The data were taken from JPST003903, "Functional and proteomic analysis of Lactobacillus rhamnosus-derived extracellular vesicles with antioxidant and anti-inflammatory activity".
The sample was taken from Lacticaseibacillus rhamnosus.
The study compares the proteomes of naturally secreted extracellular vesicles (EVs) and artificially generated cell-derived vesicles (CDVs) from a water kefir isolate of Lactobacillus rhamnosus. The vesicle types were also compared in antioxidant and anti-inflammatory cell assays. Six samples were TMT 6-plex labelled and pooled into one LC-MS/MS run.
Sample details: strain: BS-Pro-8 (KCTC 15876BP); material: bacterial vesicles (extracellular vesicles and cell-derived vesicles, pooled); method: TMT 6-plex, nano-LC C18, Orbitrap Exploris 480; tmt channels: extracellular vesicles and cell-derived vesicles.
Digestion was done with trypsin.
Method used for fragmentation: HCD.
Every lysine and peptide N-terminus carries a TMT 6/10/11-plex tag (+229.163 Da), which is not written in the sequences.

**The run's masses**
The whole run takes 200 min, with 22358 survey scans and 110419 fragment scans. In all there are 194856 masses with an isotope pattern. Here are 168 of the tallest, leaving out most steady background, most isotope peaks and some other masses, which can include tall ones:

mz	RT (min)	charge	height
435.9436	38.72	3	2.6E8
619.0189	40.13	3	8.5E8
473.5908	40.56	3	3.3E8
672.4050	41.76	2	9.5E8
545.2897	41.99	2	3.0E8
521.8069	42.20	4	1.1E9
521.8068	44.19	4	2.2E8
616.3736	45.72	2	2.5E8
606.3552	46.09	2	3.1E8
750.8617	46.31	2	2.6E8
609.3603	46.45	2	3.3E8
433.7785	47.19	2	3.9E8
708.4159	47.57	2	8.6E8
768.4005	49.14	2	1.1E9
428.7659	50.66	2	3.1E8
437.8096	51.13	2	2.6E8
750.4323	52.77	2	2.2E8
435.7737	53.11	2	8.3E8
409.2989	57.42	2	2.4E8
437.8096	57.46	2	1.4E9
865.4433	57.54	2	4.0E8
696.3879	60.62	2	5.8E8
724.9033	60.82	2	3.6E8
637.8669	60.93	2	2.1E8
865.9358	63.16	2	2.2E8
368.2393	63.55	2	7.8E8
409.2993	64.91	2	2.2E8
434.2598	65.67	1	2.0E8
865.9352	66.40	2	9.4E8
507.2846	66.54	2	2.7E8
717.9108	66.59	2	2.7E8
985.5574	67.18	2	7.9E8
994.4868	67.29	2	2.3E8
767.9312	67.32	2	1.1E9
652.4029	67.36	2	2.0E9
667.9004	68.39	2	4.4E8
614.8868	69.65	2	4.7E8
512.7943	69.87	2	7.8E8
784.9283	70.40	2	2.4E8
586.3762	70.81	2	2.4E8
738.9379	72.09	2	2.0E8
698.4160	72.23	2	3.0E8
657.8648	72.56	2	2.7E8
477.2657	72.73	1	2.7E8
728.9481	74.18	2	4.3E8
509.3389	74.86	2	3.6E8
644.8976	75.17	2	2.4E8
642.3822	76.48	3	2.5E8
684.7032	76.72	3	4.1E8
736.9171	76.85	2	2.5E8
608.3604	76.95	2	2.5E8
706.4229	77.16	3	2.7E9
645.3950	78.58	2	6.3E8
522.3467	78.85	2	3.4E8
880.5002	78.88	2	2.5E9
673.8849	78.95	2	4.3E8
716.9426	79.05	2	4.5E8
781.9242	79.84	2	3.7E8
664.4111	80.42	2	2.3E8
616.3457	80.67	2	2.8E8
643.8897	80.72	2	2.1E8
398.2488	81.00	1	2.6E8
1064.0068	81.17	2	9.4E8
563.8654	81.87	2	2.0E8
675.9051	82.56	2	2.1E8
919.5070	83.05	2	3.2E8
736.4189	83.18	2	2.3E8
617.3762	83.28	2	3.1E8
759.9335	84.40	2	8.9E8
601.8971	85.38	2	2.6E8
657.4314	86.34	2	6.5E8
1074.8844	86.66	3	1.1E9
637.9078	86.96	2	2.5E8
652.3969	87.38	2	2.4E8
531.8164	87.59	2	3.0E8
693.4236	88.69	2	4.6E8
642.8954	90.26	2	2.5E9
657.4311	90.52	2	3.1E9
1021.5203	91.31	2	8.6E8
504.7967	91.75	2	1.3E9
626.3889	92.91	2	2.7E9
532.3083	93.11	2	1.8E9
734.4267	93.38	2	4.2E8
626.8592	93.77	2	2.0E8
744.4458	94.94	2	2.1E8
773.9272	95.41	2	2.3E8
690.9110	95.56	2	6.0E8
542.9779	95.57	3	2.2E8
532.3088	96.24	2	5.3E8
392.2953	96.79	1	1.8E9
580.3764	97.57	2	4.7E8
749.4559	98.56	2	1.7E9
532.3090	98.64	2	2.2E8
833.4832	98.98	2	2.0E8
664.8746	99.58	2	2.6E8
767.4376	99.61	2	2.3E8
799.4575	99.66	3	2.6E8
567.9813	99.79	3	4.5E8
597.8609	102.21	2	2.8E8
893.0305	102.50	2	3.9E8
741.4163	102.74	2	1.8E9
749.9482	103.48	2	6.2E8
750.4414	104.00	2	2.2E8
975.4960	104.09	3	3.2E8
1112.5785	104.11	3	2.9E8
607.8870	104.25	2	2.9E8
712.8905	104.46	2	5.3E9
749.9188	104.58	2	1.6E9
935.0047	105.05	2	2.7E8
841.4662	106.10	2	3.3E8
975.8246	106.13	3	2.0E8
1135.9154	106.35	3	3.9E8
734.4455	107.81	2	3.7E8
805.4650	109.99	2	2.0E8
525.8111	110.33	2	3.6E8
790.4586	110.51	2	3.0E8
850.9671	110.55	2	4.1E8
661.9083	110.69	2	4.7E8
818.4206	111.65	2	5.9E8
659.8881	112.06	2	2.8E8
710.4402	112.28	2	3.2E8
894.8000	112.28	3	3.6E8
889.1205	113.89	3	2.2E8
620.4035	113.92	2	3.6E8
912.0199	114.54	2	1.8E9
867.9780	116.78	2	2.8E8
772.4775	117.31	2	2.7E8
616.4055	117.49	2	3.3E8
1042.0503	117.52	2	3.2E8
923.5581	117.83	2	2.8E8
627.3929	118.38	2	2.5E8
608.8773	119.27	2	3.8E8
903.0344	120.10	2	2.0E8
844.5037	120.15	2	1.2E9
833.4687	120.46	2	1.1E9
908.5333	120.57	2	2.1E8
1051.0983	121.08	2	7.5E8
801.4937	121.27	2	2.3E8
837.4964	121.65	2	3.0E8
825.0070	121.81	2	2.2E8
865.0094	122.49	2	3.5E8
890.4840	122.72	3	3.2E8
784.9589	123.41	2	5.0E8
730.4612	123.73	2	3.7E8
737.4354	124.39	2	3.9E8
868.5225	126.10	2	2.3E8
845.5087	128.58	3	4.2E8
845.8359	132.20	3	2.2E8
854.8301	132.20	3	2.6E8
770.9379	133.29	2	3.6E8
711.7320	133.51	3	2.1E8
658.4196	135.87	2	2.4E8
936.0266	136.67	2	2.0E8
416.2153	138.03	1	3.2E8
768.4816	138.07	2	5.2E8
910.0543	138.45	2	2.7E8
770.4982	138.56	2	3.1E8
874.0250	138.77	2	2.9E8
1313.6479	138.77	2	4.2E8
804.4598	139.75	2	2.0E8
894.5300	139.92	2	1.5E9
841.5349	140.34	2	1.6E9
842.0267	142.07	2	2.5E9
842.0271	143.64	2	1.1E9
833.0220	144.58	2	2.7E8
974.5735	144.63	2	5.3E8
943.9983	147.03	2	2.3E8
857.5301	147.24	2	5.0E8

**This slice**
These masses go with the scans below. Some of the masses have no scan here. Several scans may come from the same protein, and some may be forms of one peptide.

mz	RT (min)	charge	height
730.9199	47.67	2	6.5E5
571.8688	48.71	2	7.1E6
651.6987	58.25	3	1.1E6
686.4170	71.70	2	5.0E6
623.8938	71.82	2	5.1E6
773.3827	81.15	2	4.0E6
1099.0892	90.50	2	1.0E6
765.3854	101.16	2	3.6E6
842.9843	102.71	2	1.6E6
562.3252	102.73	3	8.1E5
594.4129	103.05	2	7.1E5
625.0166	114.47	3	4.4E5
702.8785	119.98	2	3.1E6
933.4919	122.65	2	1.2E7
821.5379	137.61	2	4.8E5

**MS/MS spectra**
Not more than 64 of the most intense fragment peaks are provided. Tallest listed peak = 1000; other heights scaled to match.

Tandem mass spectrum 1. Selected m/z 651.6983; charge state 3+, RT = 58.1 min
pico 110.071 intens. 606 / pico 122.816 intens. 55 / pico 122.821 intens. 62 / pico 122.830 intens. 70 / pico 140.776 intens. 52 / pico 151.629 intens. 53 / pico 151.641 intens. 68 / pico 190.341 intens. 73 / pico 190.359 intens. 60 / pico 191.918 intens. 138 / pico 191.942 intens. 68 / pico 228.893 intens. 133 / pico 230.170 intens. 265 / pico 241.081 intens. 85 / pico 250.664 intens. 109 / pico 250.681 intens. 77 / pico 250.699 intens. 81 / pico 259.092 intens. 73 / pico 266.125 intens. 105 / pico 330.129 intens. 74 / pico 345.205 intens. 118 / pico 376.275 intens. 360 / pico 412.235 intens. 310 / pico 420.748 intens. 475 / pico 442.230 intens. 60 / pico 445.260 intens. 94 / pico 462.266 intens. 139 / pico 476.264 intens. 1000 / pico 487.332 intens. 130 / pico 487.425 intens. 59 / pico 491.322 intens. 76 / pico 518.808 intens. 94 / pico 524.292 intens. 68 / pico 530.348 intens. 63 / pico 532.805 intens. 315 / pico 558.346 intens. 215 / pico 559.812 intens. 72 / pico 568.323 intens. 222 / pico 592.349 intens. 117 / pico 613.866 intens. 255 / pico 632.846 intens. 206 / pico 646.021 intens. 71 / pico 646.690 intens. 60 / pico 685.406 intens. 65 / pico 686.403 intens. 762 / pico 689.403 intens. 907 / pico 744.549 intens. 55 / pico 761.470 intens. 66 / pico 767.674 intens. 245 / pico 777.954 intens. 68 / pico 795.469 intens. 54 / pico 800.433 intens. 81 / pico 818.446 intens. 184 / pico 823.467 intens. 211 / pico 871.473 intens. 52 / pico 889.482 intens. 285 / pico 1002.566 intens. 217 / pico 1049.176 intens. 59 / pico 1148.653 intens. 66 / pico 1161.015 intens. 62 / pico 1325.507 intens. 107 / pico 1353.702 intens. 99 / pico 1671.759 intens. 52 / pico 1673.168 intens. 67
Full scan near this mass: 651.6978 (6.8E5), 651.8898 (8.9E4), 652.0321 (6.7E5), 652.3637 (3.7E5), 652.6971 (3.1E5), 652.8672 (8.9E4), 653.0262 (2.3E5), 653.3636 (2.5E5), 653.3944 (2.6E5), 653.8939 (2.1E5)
Ranked matches:
1. SAGLQHQLAEPTDK	99%
Assigned peaks: Imm-H (110.071); whole tag (230.170); internal QH (266.125); y4++ (345.205); y1 (376.275); b6++ (412.235); internal QLAE (442.230); b3 (445.260); b7++ (476.264); b8-NH3++ (524.292); a4 (530.348); b8++ (532.805); b4 (558.346); b9-NH3++ (559.812); b9++ (568.323); y3 (592.349); b10++ (632.846); prec-NH3+++ (646.021); b5 (686.403); y4 (689.403); a6 (795.469); y5-H2O (800.433); y5 (818.446); b6 (823.467); y6-H2O (871.473); y6 (889.482); y7 (1002.566)

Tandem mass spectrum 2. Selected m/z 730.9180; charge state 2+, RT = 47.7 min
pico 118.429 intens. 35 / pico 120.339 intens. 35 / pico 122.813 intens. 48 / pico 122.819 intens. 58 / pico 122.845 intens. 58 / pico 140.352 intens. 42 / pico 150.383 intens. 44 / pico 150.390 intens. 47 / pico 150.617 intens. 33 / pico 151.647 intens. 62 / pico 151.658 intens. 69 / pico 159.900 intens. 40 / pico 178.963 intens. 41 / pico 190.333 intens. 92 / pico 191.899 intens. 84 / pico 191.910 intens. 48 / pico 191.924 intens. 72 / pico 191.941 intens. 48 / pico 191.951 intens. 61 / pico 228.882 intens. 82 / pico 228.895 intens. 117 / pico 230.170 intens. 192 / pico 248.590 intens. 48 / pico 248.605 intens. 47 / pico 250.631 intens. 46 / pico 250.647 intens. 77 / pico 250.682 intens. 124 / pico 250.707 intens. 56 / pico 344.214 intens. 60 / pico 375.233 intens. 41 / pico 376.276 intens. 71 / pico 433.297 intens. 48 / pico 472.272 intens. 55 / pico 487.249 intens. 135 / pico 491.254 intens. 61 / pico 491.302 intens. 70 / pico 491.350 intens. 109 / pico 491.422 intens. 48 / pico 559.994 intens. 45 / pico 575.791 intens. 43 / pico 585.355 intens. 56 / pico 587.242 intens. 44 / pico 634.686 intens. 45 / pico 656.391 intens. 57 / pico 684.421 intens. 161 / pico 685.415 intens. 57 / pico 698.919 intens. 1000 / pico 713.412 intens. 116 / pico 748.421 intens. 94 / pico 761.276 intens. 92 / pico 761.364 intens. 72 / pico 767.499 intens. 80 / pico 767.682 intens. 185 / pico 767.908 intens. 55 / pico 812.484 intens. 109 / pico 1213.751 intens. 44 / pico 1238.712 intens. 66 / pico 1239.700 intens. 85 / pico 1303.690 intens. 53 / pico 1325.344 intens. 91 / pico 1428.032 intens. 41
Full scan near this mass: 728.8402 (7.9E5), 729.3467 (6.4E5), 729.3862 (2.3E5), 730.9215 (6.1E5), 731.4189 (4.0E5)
Ranked matches:
1. NQIGAPM[Oxidation]AGK	90%
Assigned peaks: whole tag (230.170); b1 (344.214); y1 (376.276); y2 (433.297); b2 (472.272); b3 (585.355); y5-CH4SO (684.421); a5 (685.415); prec-CH4SO++ (698.919); b5 (713.412); y5 (748.421); y7-CH4SO (812.484)

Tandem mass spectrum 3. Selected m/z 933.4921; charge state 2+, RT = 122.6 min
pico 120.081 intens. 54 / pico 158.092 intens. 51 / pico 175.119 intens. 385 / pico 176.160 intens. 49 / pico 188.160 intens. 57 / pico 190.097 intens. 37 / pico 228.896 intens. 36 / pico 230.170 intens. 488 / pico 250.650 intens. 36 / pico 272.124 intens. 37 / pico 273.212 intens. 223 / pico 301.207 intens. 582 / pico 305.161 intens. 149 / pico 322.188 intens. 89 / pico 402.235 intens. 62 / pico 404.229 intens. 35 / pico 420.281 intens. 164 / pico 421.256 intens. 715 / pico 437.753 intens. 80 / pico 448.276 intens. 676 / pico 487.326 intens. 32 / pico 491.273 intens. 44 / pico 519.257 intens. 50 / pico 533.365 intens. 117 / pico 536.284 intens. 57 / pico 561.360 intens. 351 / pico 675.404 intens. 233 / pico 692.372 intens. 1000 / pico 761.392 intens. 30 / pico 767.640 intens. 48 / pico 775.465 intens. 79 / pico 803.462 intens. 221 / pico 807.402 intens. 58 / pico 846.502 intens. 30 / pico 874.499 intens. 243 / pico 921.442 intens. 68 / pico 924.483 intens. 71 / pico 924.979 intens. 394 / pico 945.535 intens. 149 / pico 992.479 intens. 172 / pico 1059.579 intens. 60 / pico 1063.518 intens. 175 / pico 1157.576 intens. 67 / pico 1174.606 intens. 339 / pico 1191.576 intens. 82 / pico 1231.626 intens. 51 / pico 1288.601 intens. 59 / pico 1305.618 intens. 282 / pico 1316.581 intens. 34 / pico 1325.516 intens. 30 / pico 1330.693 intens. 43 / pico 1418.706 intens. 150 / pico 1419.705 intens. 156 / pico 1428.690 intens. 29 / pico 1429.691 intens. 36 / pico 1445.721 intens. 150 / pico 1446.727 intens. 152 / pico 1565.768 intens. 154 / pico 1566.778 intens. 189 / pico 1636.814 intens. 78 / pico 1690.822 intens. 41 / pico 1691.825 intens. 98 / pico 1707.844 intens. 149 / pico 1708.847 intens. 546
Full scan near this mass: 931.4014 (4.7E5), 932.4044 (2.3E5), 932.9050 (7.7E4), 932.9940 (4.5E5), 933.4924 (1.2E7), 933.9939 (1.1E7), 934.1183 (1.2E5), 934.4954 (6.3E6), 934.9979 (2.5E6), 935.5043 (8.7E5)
Ranked matches:
1. AFINQAANDGVDVFR	99%
Assigned peaks: Imm-F (120.081); y1-NH3 (158.092); y1 (175.119); whole tag (230.170); internal DGV (272.124); a1 (273.212); b1 (301.207); y2-NH3 (305.161); y2 (322.188); y3-NH3 (404.229); a2 (420.281); y3 (421.256); b2 (448.276); y4-NH3 (519.257); a3 (533.365); y4 (536.284); b3 (561.360); b4 (675.404); y6 (692.372); a5 (775.465); b5 (803.462); y7 (807.402); a6 (846.502); b6 (874.499); y8 (921.442); prec-H2O++ (924.483); prec-NH3++ (924.979); b7 (945.535); y9 (992.479); b8 (1059.579); y10 (1063.518); b9-NH3 (1157.576); b9 (1174.606); y11 (1191.576); b10 (1231.626); y12-NH3 (1288.601); y12 (1305.618); b11 (1330.693); y13 (1418.706); y13 isotope (1419.705); b12-NH3 (1428.690); b12-NH3 isotope (1429.691); b12 (1445.721); b12 isotope (1446.727); y14 (1565.768); y14 isotope (1566.778)

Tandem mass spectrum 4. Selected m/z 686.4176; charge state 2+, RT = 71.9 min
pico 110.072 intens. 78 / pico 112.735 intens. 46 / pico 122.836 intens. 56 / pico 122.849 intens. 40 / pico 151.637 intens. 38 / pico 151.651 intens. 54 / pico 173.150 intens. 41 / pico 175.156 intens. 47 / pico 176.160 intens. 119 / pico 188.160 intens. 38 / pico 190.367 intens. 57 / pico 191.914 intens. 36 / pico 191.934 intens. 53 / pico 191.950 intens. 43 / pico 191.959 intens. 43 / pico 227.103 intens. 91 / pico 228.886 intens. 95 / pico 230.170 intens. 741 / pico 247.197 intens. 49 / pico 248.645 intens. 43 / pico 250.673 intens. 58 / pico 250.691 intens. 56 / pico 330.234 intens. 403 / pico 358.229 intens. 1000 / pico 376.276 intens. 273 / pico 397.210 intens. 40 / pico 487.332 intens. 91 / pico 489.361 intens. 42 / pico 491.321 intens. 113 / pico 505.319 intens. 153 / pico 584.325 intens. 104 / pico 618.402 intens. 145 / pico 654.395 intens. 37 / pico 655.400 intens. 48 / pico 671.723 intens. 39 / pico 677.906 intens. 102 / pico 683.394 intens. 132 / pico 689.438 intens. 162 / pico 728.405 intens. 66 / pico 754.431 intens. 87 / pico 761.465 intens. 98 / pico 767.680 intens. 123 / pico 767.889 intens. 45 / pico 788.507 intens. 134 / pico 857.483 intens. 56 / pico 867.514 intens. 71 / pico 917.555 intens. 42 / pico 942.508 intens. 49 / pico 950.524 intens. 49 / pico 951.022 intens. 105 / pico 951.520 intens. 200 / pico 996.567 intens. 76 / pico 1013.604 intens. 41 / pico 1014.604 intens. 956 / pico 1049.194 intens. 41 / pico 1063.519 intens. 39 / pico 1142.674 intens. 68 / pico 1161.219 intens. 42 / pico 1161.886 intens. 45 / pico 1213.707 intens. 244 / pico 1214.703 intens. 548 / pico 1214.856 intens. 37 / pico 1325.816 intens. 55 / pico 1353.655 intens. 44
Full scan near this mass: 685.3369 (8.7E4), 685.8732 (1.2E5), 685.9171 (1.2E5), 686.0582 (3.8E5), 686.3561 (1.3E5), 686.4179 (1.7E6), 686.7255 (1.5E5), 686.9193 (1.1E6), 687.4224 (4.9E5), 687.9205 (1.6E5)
Ranked matches:
1. QPEVAIEK	99%
Assigned peaks: internal PE (227.103); whole tag (230.170); a1 (330.234); b1 (358.229); y1 (376.276); internal PEVA (397.210); y2 (505.319); b3 (584.325); y3 (618.402); a4 (655.400); prec-NH3++ (677.906); b4 (683.394); y4 (689.438); b5 (754.431); y5 (788.507); b6 (867.514); y6 (917.555); y7 (1014.604)

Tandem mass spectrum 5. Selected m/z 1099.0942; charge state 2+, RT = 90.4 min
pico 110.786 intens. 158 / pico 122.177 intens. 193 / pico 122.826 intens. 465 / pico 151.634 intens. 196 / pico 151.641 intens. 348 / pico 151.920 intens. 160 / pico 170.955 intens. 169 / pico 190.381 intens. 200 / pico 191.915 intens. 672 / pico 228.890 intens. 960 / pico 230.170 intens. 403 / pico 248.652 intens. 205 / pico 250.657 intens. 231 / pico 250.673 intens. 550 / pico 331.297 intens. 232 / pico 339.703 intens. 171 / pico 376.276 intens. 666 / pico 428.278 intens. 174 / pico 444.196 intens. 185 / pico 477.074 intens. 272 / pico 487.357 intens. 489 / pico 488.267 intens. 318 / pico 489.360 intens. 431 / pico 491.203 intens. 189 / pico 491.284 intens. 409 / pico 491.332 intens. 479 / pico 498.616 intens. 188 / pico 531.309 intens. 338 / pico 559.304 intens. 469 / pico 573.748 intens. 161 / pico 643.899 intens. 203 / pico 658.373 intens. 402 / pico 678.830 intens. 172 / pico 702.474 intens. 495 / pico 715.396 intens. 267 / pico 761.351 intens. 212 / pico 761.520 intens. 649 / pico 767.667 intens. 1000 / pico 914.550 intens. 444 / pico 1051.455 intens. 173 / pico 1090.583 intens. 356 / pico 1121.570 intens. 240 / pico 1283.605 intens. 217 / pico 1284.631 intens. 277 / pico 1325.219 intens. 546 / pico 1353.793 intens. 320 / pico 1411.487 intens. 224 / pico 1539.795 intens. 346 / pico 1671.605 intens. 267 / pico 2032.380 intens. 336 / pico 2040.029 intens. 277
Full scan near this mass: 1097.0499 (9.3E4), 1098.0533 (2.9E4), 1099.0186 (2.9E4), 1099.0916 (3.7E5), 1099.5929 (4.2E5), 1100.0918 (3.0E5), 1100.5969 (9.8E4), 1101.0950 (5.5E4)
Ranked matches:
1. GSNAVGYQNYPDNVIK	99%
Assigned peaks: whole tag (230.170); y1 (376.276); b3 (488.267); y2 (489.360); a4 (531.309); b4 (559.304); b5 (658.373); y4 (702.474); b6 (715.396); y6 (914.550); prec-NH3++ (1090.583); y11 (1539.795)

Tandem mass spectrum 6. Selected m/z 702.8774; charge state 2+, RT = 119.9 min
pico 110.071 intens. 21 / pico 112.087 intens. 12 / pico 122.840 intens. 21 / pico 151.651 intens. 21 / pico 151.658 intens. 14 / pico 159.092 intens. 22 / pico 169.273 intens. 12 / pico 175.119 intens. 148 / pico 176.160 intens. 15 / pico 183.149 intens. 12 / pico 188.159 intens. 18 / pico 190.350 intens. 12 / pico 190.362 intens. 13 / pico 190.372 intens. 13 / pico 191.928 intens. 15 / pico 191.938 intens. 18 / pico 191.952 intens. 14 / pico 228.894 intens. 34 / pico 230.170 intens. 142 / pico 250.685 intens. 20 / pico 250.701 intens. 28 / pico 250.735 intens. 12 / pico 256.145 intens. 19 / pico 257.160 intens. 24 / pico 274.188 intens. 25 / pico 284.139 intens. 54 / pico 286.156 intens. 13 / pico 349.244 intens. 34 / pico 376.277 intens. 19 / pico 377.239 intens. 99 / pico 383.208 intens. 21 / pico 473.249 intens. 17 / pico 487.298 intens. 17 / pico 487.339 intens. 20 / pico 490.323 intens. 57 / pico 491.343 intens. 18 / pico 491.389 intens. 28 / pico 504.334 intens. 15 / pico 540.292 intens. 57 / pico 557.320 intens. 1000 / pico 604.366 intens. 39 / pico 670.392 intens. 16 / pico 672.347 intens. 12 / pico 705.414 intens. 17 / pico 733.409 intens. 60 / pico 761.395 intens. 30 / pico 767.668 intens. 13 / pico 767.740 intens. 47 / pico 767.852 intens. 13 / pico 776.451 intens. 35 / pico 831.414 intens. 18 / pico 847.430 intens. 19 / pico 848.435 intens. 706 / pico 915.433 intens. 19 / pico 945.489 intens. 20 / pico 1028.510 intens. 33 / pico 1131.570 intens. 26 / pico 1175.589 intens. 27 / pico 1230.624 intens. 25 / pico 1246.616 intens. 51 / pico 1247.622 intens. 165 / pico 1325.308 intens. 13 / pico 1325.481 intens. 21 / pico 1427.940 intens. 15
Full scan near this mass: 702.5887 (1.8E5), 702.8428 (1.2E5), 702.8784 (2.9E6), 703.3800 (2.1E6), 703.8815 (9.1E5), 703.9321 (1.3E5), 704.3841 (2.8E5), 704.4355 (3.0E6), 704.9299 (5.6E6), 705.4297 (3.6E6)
Ranked matches:
1. FLNEDPWVR	99%
Assigned peaks: Imm-R-NH3 (112.087); Imm-W (159.092); y1 (175.119); whole tag (230.170); internal PW-CO (256.145); y2-NH3 (257.160); y2 (274.188); internal PW (284.139); internal WV (286.156); a1 (349.244); b1 (377.239); internal PWV (383.208); b2 (490.323); y4-NH3 (540.292); y4 (557.320); b3 (604.366); y5 (672.347); a4 (705.414); b4 (733.409); b5-NH3 (831.414); b5 (848.435); y7 (915.433); b6 (945.489); y8 (1028.510); b7 (1131.570)

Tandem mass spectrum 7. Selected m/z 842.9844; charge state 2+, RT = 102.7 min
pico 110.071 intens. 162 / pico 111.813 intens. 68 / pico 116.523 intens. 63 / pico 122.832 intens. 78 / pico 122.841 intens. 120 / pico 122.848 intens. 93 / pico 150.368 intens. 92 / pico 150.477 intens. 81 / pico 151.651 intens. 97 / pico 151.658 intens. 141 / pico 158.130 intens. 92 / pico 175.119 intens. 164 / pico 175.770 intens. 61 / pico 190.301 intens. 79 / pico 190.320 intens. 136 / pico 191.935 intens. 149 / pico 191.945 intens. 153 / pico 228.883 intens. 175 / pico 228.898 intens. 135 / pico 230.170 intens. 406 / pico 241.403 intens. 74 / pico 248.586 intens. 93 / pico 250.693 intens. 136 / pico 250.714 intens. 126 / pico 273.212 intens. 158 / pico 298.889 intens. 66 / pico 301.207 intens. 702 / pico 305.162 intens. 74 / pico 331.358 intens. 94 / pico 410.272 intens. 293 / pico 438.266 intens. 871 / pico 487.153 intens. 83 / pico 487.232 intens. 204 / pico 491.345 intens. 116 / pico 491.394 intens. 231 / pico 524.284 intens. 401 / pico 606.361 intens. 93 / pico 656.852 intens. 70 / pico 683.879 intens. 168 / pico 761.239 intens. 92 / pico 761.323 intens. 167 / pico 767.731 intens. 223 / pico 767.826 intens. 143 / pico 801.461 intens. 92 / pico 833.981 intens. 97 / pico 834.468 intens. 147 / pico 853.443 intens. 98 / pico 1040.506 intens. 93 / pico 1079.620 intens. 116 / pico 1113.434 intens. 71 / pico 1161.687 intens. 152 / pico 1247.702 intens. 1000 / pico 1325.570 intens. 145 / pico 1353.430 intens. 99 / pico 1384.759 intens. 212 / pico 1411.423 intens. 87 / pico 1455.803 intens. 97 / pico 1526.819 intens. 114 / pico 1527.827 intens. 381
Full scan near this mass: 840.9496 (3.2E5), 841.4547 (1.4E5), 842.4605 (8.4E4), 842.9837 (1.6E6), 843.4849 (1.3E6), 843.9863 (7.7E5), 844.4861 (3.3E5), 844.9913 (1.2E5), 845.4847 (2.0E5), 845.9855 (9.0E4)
Ranked matches:
1. AHPALLLTDTTFR	99%
Assigned peaks: Imm-H (110.071); y1 (175.119); whole tag (230.170); a1 (273.212); b1 (301.207); y2-NH3 (305.162); a2 (410.272); b2 (438.266); y4 (524.284); b4 (606.361); y12-H2O++ (683.879); prec-H2O++ (833.981); prec-NH3++ (834.468); y7 (853.443); y9 (1079.620); b9 (1161.687); y11 (1247.702); y12 (1384.759)

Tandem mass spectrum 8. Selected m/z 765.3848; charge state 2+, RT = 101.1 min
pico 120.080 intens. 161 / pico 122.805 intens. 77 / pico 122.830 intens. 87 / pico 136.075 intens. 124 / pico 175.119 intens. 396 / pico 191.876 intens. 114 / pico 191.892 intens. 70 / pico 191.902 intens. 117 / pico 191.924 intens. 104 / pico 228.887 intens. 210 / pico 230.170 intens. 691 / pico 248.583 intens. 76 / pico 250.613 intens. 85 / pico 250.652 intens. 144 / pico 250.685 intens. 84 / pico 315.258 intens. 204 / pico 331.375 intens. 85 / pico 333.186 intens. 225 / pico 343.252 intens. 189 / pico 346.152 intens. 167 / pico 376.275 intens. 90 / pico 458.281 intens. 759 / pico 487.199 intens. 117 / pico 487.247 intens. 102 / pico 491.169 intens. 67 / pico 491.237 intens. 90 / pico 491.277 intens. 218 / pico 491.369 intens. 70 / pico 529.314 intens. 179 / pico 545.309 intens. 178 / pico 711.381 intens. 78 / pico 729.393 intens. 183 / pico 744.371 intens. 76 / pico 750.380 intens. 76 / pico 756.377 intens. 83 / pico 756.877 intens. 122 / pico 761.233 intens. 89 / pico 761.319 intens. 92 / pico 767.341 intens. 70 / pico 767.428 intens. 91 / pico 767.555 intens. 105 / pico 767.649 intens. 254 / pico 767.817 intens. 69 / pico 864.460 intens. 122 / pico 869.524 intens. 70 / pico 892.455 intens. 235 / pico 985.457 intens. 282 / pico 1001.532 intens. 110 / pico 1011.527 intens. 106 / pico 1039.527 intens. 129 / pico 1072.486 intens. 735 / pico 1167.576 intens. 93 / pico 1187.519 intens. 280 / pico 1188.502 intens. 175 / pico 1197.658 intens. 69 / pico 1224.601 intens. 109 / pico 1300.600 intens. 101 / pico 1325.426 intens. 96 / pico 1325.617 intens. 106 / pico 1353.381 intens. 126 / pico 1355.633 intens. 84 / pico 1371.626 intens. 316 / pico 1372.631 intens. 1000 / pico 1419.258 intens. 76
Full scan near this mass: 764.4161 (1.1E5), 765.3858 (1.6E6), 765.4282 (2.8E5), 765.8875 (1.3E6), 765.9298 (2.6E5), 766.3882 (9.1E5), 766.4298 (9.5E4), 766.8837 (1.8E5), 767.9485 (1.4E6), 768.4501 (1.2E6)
Ranked matches:
1. LDSPSYFQGMR	99%
Assigned peaks: Imm-F (120.080); Imm-Y (136.075); y1 (175.119); whole tag (230.170); a1 (315.258); b1 (343.252); y3-NH3 (346.152); b2 (458.281); y4 (491.237); b3 (545.309); b5-H2O (711.381); b5 (729.393); prec-H2O++ (756.377); prec-NH3++ (756.877); a6 (864.460); b6 (892.455); y8 (985.457); a7 (1011.527); b7 (1039.527); y9 (1072.486); b8 (1167.576); y10 (1187.519); b9 (1224.601); b10 (1355.633)

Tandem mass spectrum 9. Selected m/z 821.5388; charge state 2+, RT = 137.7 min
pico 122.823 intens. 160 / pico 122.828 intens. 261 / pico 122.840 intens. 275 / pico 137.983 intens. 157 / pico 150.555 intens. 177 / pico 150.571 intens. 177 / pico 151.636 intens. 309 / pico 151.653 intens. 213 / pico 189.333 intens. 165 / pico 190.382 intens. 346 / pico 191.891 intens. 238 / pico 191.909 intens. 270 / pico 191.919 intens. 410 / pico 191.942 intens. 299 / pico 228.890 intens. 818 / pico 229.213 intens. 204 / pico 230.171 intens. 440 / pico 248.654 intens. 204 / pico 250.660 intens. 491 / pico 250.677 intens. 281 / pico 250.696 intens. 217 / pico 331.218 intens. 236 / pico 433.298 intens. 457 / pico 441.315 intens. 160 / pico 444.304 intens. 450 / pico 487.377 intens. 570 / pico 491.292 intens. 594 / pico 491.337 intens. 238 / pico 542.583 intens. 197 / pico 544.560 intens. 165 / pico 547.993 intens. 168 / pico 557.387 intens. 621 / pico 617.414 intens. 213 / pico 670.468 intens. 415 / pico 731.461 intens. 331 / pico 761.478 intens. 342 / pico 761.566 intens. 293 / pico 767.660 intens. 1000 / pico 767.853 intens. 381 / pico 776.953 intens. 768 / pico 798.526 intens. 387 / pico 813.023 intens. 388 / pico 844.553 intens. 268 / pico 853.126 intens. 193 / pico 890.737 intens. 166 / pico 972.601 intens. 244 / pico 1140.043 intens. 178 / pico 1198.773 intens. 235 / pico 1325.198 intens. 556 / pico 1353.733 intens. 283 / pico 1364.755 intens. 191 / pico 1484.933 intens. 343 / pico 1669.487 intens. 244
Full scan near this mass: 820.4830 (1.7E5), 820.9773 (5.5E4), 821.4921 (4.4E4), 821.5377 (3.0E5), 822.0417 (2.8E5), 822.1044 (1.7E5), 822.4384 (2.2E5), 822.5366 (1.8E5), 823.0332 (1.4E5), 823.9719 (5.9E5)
Ranked matches:
1. TLIIQLNAIGK	99%
Assigned peaks: whole tag (230.171); b1 (331.218); y2 (433.298); b2 (444.304); b3 (557.387); y4 (617.414); b4 (670.468); y5 (731.461); b5 (798.526); prec-NH3++ (813.023); y6 (844.553); y7 (972.601); y9 (1198.773)

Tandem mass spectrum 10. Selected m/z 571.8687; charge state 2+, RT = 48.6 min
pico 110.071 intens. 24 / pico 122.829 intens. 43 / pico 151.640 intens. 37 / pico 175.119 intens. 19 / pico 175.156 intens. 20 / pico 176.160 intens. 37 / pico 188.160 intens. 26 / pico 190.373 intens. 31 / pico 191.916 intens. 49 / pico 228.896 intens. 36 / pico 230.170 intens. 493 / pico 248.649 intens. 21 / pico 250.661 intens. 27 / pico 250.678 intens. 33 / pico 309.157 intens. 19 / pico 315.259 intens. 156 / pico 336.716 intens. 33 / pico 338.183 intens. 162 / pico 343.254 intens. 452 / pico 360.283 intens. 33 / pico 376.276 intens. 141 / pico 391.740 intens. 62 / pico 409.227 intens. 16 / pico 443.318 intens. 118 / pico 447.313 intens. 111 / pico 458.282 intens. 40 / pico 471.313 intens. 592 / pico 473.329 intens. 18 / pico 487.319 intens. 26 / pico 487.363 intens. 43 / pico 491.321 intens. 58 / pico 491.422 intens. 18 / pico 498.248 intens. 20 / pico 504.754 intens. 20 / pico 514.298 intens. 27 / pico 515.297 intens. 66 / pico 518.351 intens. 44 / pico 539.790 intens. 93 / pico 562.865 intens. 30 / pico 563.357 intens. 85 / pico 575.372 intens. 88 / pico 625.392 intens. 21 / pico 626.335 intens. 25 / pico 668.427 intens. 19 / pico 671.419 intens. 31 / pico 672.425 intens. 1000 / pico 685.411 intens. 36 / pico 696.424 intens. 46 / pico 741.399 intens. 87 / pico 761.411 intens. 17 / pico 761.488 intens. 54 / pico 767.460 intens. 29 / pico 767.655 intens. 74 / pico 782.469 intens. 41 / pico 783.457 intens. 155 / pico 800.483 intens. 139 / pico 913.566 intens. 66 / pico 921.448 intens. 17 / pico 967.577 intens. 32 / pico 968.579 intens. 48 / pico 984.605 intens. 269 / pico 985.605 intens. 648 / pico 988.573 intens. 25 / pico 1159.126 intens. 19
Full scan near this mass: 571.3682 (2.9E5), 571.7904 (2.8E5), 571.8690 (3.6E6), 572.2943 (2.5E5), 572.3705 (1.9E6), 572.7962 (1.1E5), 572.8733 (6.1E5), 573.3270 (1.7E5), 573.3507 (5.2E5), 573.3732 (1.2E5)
Ranked matches:
1. LQPGAAK	99%
Assigned peaks: whole tag (230.170); a1 (315.259); y5++ (336.716); b1 (343.254); y1 (376.276); a2 (443.318); y2 (447.313); b2 (471.313); y3 (518.351); prec-H2O++ (562.865); prec-NH3++ (563.357); y4 (575.372); b4 (625.392); a5 (668.427); y5 (672.425); b5 (696.424); b6 (767.460); y6-NH3 (783.457); y6 (800.483)

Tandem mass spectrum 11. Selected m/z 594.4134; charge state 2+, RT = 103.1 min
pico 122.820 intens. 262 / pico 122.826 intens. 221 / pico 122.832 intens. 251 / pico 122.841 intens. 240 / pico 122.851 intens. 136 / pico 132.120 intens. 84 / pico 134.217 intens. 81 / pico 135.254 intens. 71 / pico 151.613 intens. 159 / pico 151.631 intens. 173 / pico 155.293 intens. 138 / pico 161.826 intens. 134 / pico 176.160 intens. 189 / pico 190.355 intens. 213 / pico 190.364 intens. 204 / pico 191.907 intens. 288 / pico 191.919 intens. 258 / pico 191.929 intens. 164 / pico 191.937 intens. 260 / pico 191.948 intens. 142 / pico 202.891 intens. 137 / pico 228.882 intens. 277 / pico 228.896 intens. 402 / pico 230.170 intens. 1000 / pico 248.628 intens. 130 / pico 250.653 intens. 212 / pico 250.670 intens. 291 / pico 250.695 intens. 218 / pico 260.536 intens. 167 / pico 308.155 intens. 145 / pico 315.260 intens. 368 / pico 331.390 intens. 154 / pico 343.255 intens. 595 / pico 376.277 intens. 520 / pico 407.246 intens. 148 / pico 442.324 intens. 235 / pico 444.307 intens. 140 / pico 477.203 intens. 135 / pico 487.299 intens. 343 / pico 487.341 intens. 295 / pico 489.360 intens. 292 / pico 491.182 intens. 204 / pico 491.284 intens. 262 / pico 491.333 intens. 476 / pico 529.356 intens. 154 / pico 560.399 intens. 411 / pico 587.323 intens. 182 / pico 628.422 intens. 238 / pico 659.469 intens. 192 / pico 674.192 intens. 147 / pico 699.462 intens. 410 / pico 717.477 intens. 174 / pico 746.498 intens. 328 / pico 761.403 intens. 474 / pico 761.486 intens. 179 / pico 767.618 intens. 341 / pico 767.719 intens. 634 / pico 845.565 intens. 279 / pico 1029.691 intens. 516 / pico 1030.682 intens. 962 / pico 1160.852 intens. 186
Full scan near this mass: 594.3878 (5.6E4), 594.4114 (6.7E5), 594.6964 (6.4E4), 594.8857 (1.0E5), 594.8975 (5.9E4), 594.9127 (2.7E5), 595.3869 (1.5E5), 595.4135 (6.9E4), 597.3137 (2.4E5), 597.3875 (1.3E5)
Ranked matches:
1. IVSVAIK	95%
Assigned peaks: whole tag (230.170); a1 (315.260); b1 (343.255); y1 (376.277); b2 (442.324); y2 (489.360); b3 (529.356); y3 (560.399); b4 (628.422); y4 (659.469); b5 (699.462); y5 (746.498); y6 (845.565)

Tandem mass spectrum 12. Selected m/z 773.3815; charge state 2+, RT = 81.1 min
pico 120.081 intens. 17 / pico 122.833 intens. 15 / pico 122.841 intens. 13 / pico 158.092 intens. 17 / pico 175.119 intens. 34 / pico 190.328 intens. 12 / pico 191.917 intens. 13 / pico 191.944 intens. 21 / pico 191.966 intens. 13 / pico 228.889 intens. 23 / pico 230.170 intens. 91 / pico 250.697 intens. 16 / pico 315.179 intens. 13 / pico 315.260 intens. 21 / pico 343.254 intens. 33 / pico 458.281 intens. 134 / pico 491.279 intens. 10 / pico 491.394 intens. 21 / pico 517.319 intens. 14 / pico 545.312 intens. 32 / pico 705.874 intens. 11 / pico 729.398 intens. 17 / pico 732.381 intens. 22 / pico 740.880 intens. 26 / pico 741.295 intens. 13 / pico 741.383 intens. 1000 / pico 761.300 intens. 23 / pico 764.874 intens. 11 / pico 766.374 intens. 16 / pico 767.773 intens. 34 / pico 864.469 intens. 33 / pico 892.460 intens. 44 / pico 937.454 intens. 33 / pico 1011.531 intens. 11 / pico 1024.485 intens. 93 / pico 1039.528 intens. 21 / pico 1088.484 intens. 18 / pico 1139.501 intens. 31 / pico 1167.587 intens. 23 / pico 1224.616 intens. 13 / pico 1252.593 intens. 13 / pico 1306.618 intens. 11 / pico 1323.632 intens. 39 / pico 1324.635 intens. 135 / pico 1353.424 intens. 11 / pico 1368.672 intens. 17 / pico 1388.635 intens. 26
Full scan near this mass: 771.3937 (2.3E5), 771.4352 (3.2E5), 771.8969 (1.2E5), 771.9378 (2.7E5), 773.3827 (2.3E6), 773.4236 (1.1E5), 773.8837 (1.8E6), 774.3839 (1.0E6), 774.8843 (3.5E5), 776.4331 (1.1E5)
Relative to scan 8, this peptide measures about 15.99 Da heavier. The peaks in common include scan 8's b2, b3, b5, b6, b7, b8, b9 and y1. Shifted by that mass: scan 8's y9 to 1088.484.
Ranked matches:
1. LDSPSYFQGM[Oxidation]R	99%
Assigned peaks: Imm-F (120.081); y1-NH3 (158.092); y1 (175.119); whole tag (230.170); y3-CH4SO (315.179); a1 (315.260); b1 (343.254); b2 (458.281); a3 (517.319); b3 (545.312); b5 (729.398); prec-CH4SO++ (741.383); prec-NH3++ (764.874); a6 (864.469); b6 (892.460); y8-CH4SO (937.454); a7 (1011.531); y9-CH4SO (1024.485); b7 (1039.528); y9 (1088.484); b8 (1167.587); b9 (1224.616)

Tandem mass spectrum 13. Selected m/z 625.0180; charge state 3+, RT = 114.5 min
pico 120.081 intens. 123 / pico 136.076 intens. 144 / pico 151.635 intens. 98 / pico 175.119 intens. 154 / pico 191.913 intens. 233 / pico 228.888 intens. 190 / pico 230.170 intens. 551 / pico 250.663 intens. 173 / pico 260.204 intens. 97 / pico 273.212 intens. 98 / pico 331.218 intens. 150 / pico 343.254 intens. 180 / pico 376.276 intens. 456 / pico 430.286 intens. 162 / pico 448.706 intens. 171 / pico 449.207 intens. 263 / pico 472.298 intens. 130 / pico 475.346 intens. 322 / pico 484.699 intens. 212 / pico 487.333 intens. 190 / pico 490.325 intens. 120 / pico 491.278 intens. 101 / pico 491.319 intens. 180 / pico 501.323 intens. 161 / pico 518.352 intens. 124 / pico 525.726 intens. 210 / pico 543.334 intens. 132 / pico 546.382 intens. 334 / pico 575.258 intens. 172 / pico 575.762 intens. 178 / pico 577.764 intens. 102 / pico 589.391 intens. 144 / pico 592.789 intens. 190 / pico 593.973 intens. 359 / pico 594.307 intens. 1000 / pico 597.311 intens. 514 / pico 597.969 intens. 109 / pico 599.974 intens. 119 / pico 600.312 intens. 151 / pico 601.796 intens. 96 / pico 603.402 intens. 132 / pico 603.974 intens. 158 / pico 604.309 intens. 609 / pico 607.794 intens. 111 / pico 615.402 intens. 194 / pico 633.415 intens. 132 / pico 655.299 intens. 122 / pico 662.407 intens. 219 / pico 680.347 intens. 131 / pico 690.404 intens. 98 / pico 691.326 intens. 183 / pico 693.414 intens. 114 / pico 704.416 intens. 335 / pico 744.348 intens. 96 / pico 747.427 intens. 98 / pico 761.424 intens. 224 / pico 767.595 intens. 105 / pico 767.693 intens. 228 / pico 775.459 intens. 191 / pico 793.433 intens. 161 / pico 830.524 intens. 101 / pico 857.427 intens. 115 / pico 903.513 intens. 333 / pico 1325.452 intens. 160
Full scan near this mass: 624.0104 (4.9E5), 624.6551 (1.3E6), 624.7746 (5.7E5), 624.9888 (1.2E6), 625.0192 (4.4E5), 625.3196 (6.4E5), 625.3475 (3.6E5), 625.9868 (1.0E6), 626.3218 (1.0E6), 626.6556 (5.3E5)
Ranked matches:
1. FIVDAQILM[Oxidation]PSHTR	90%
Assigned peaks: Imm-F (120.081); y1 (175.119); whole tag (230.170); b2 (490.325); b3 (589.391); y5 (597.311); y6-CH4SO (680.347); b4 (704.416); y6 (744.348); b5 (775.459); y7-CH4SO (793.433); y7 (857.427); b6 (903.513)

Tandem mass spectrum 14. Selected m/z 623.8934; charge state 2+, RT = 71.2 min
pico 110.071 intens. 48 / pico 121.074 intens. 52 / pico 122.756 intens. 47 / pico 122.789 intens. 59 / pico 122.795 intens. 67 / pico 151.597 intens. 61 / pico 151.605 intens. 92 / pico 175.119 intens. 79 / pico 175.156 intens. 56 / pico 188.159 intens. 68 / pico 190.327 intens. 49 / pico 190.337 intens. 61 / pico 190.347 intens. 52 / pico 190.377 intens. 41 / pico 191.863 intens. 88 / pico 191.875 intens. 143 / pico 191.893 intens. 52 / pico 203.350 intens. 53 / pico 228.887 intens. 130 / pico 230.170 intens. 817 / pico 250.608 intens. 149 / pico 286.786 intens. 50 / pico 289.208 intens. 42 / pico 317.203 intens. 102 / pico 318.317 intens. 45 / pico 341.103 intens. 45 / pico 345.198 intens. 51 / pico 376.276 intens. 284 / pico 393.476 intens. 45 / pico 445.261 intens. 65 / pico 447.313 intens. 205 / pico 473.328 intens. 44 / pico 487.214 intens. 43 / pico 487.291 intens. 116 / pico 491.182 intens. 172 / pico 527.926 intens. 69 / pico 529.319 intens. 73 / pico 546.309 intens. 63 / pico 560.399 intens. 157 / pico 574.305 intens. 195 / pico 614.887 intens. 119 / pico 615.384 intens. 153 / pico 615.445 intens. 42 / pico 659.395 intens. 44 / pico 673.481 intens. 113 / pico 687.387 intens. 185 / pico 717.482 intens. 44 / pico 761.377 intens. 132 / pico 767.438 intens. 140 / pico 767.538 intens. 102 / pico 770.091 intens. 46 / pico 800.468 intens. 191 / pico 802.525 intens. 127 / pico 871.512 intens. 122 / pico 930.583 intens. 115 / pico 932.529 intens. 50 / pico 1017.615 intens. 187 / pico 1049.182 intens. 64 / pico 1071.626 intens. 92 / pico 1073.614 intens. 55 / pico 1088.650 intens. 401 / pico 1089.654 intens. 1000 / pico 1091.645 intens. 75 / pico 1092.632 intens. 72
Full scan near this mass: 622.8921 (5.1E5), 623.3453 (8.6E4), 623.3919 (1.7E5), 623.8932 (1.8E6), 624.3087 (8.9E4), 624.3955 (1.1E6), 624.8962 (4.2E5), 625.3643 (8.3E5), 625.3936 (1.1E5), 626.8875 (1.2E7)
Ranked matches:
1. SQELLAK	99%
Assigned peaks: whole tag (230.170); a1 (289.208); b1 (317.203); y1 (376.276); b2 (445.261); y2 (447.313); a3 (546.309); y3 (560.399); b3 (574.305); prec-H2O++ (614.887); prec-NH3++ (615.384); a4 (659.395); y4 (673.481); b4 (687.387); b5 (800.468); y5 (802.525); b6 (871.512); y6 (930.583)

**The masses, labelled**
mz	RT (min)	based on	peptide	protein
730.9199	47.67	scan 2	NQIGAPM[Oxidation]AGK	Pyruvate carboxylase (A0A508Z876)
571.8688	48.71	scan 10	LQPGAAK	Pyruvate carboxylase (A0A508Z876)
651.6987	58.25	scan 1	SAGLQHQLAEPTDK	Pyruvate carboxylase (A0A508Z876)
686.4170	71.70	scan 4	QPEVAIEK	Pyruvate carboxylase (A0A508Z876)
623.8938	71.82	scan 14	SQELLAK	Pyruvate carboxylase (A0A508Z876)
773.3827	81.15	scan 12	LDSPSYFQGM[Oxidation]R	Pyruvate carboxylase (A0A508Z876)
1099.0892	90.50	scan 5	GSNAVGYQNYPDNVIK	Pyruvate carboxylase (A0A508Z876)
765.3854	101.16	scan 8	LDSPSYFQGMR	Pyruvate carboxylase (A0A508Z876)
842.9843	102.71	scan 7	AHPALLLTDTTFR	Pyruvate carboxylase (A0A508Z876)
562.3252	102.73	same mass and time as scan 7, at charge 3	AHPALLLTDTTFR	Pyruvate carboxylase (A0A508Z876)
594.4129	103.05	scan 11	IVSVAIK	Pyruvate carboxylase (A0A508Z876)
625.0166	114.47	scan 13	FIVDAQILM[Oxidation]PSHTR	Dihydroneopterin aldolase (A0A0E3D3S4)
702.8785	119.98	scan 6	FLNEDPWVR	Pyruvate carboxylase (A0A508Z876)
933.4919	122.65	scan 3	AFINQAANDGVDVFR	Pyruvate carboxylase (A0A508Z876)
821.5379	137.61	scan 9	TLIIQLNAIGK	Pyruvate carboxylase (A0A508Z876)

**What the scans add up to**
- Scans 1, 2, 3, 4, 5, 6, 7, 8, 9, 10, 11, 12 and 14: 12 peptides of Pyruvate carboxylase (E6L36_08075, A0A508Z876). These scans cover residues 524-536, 583-591, 610-640, 787-794, 994-1004, 1018-1028, 1057-1087 and 1131-1144 of its 1145 residues.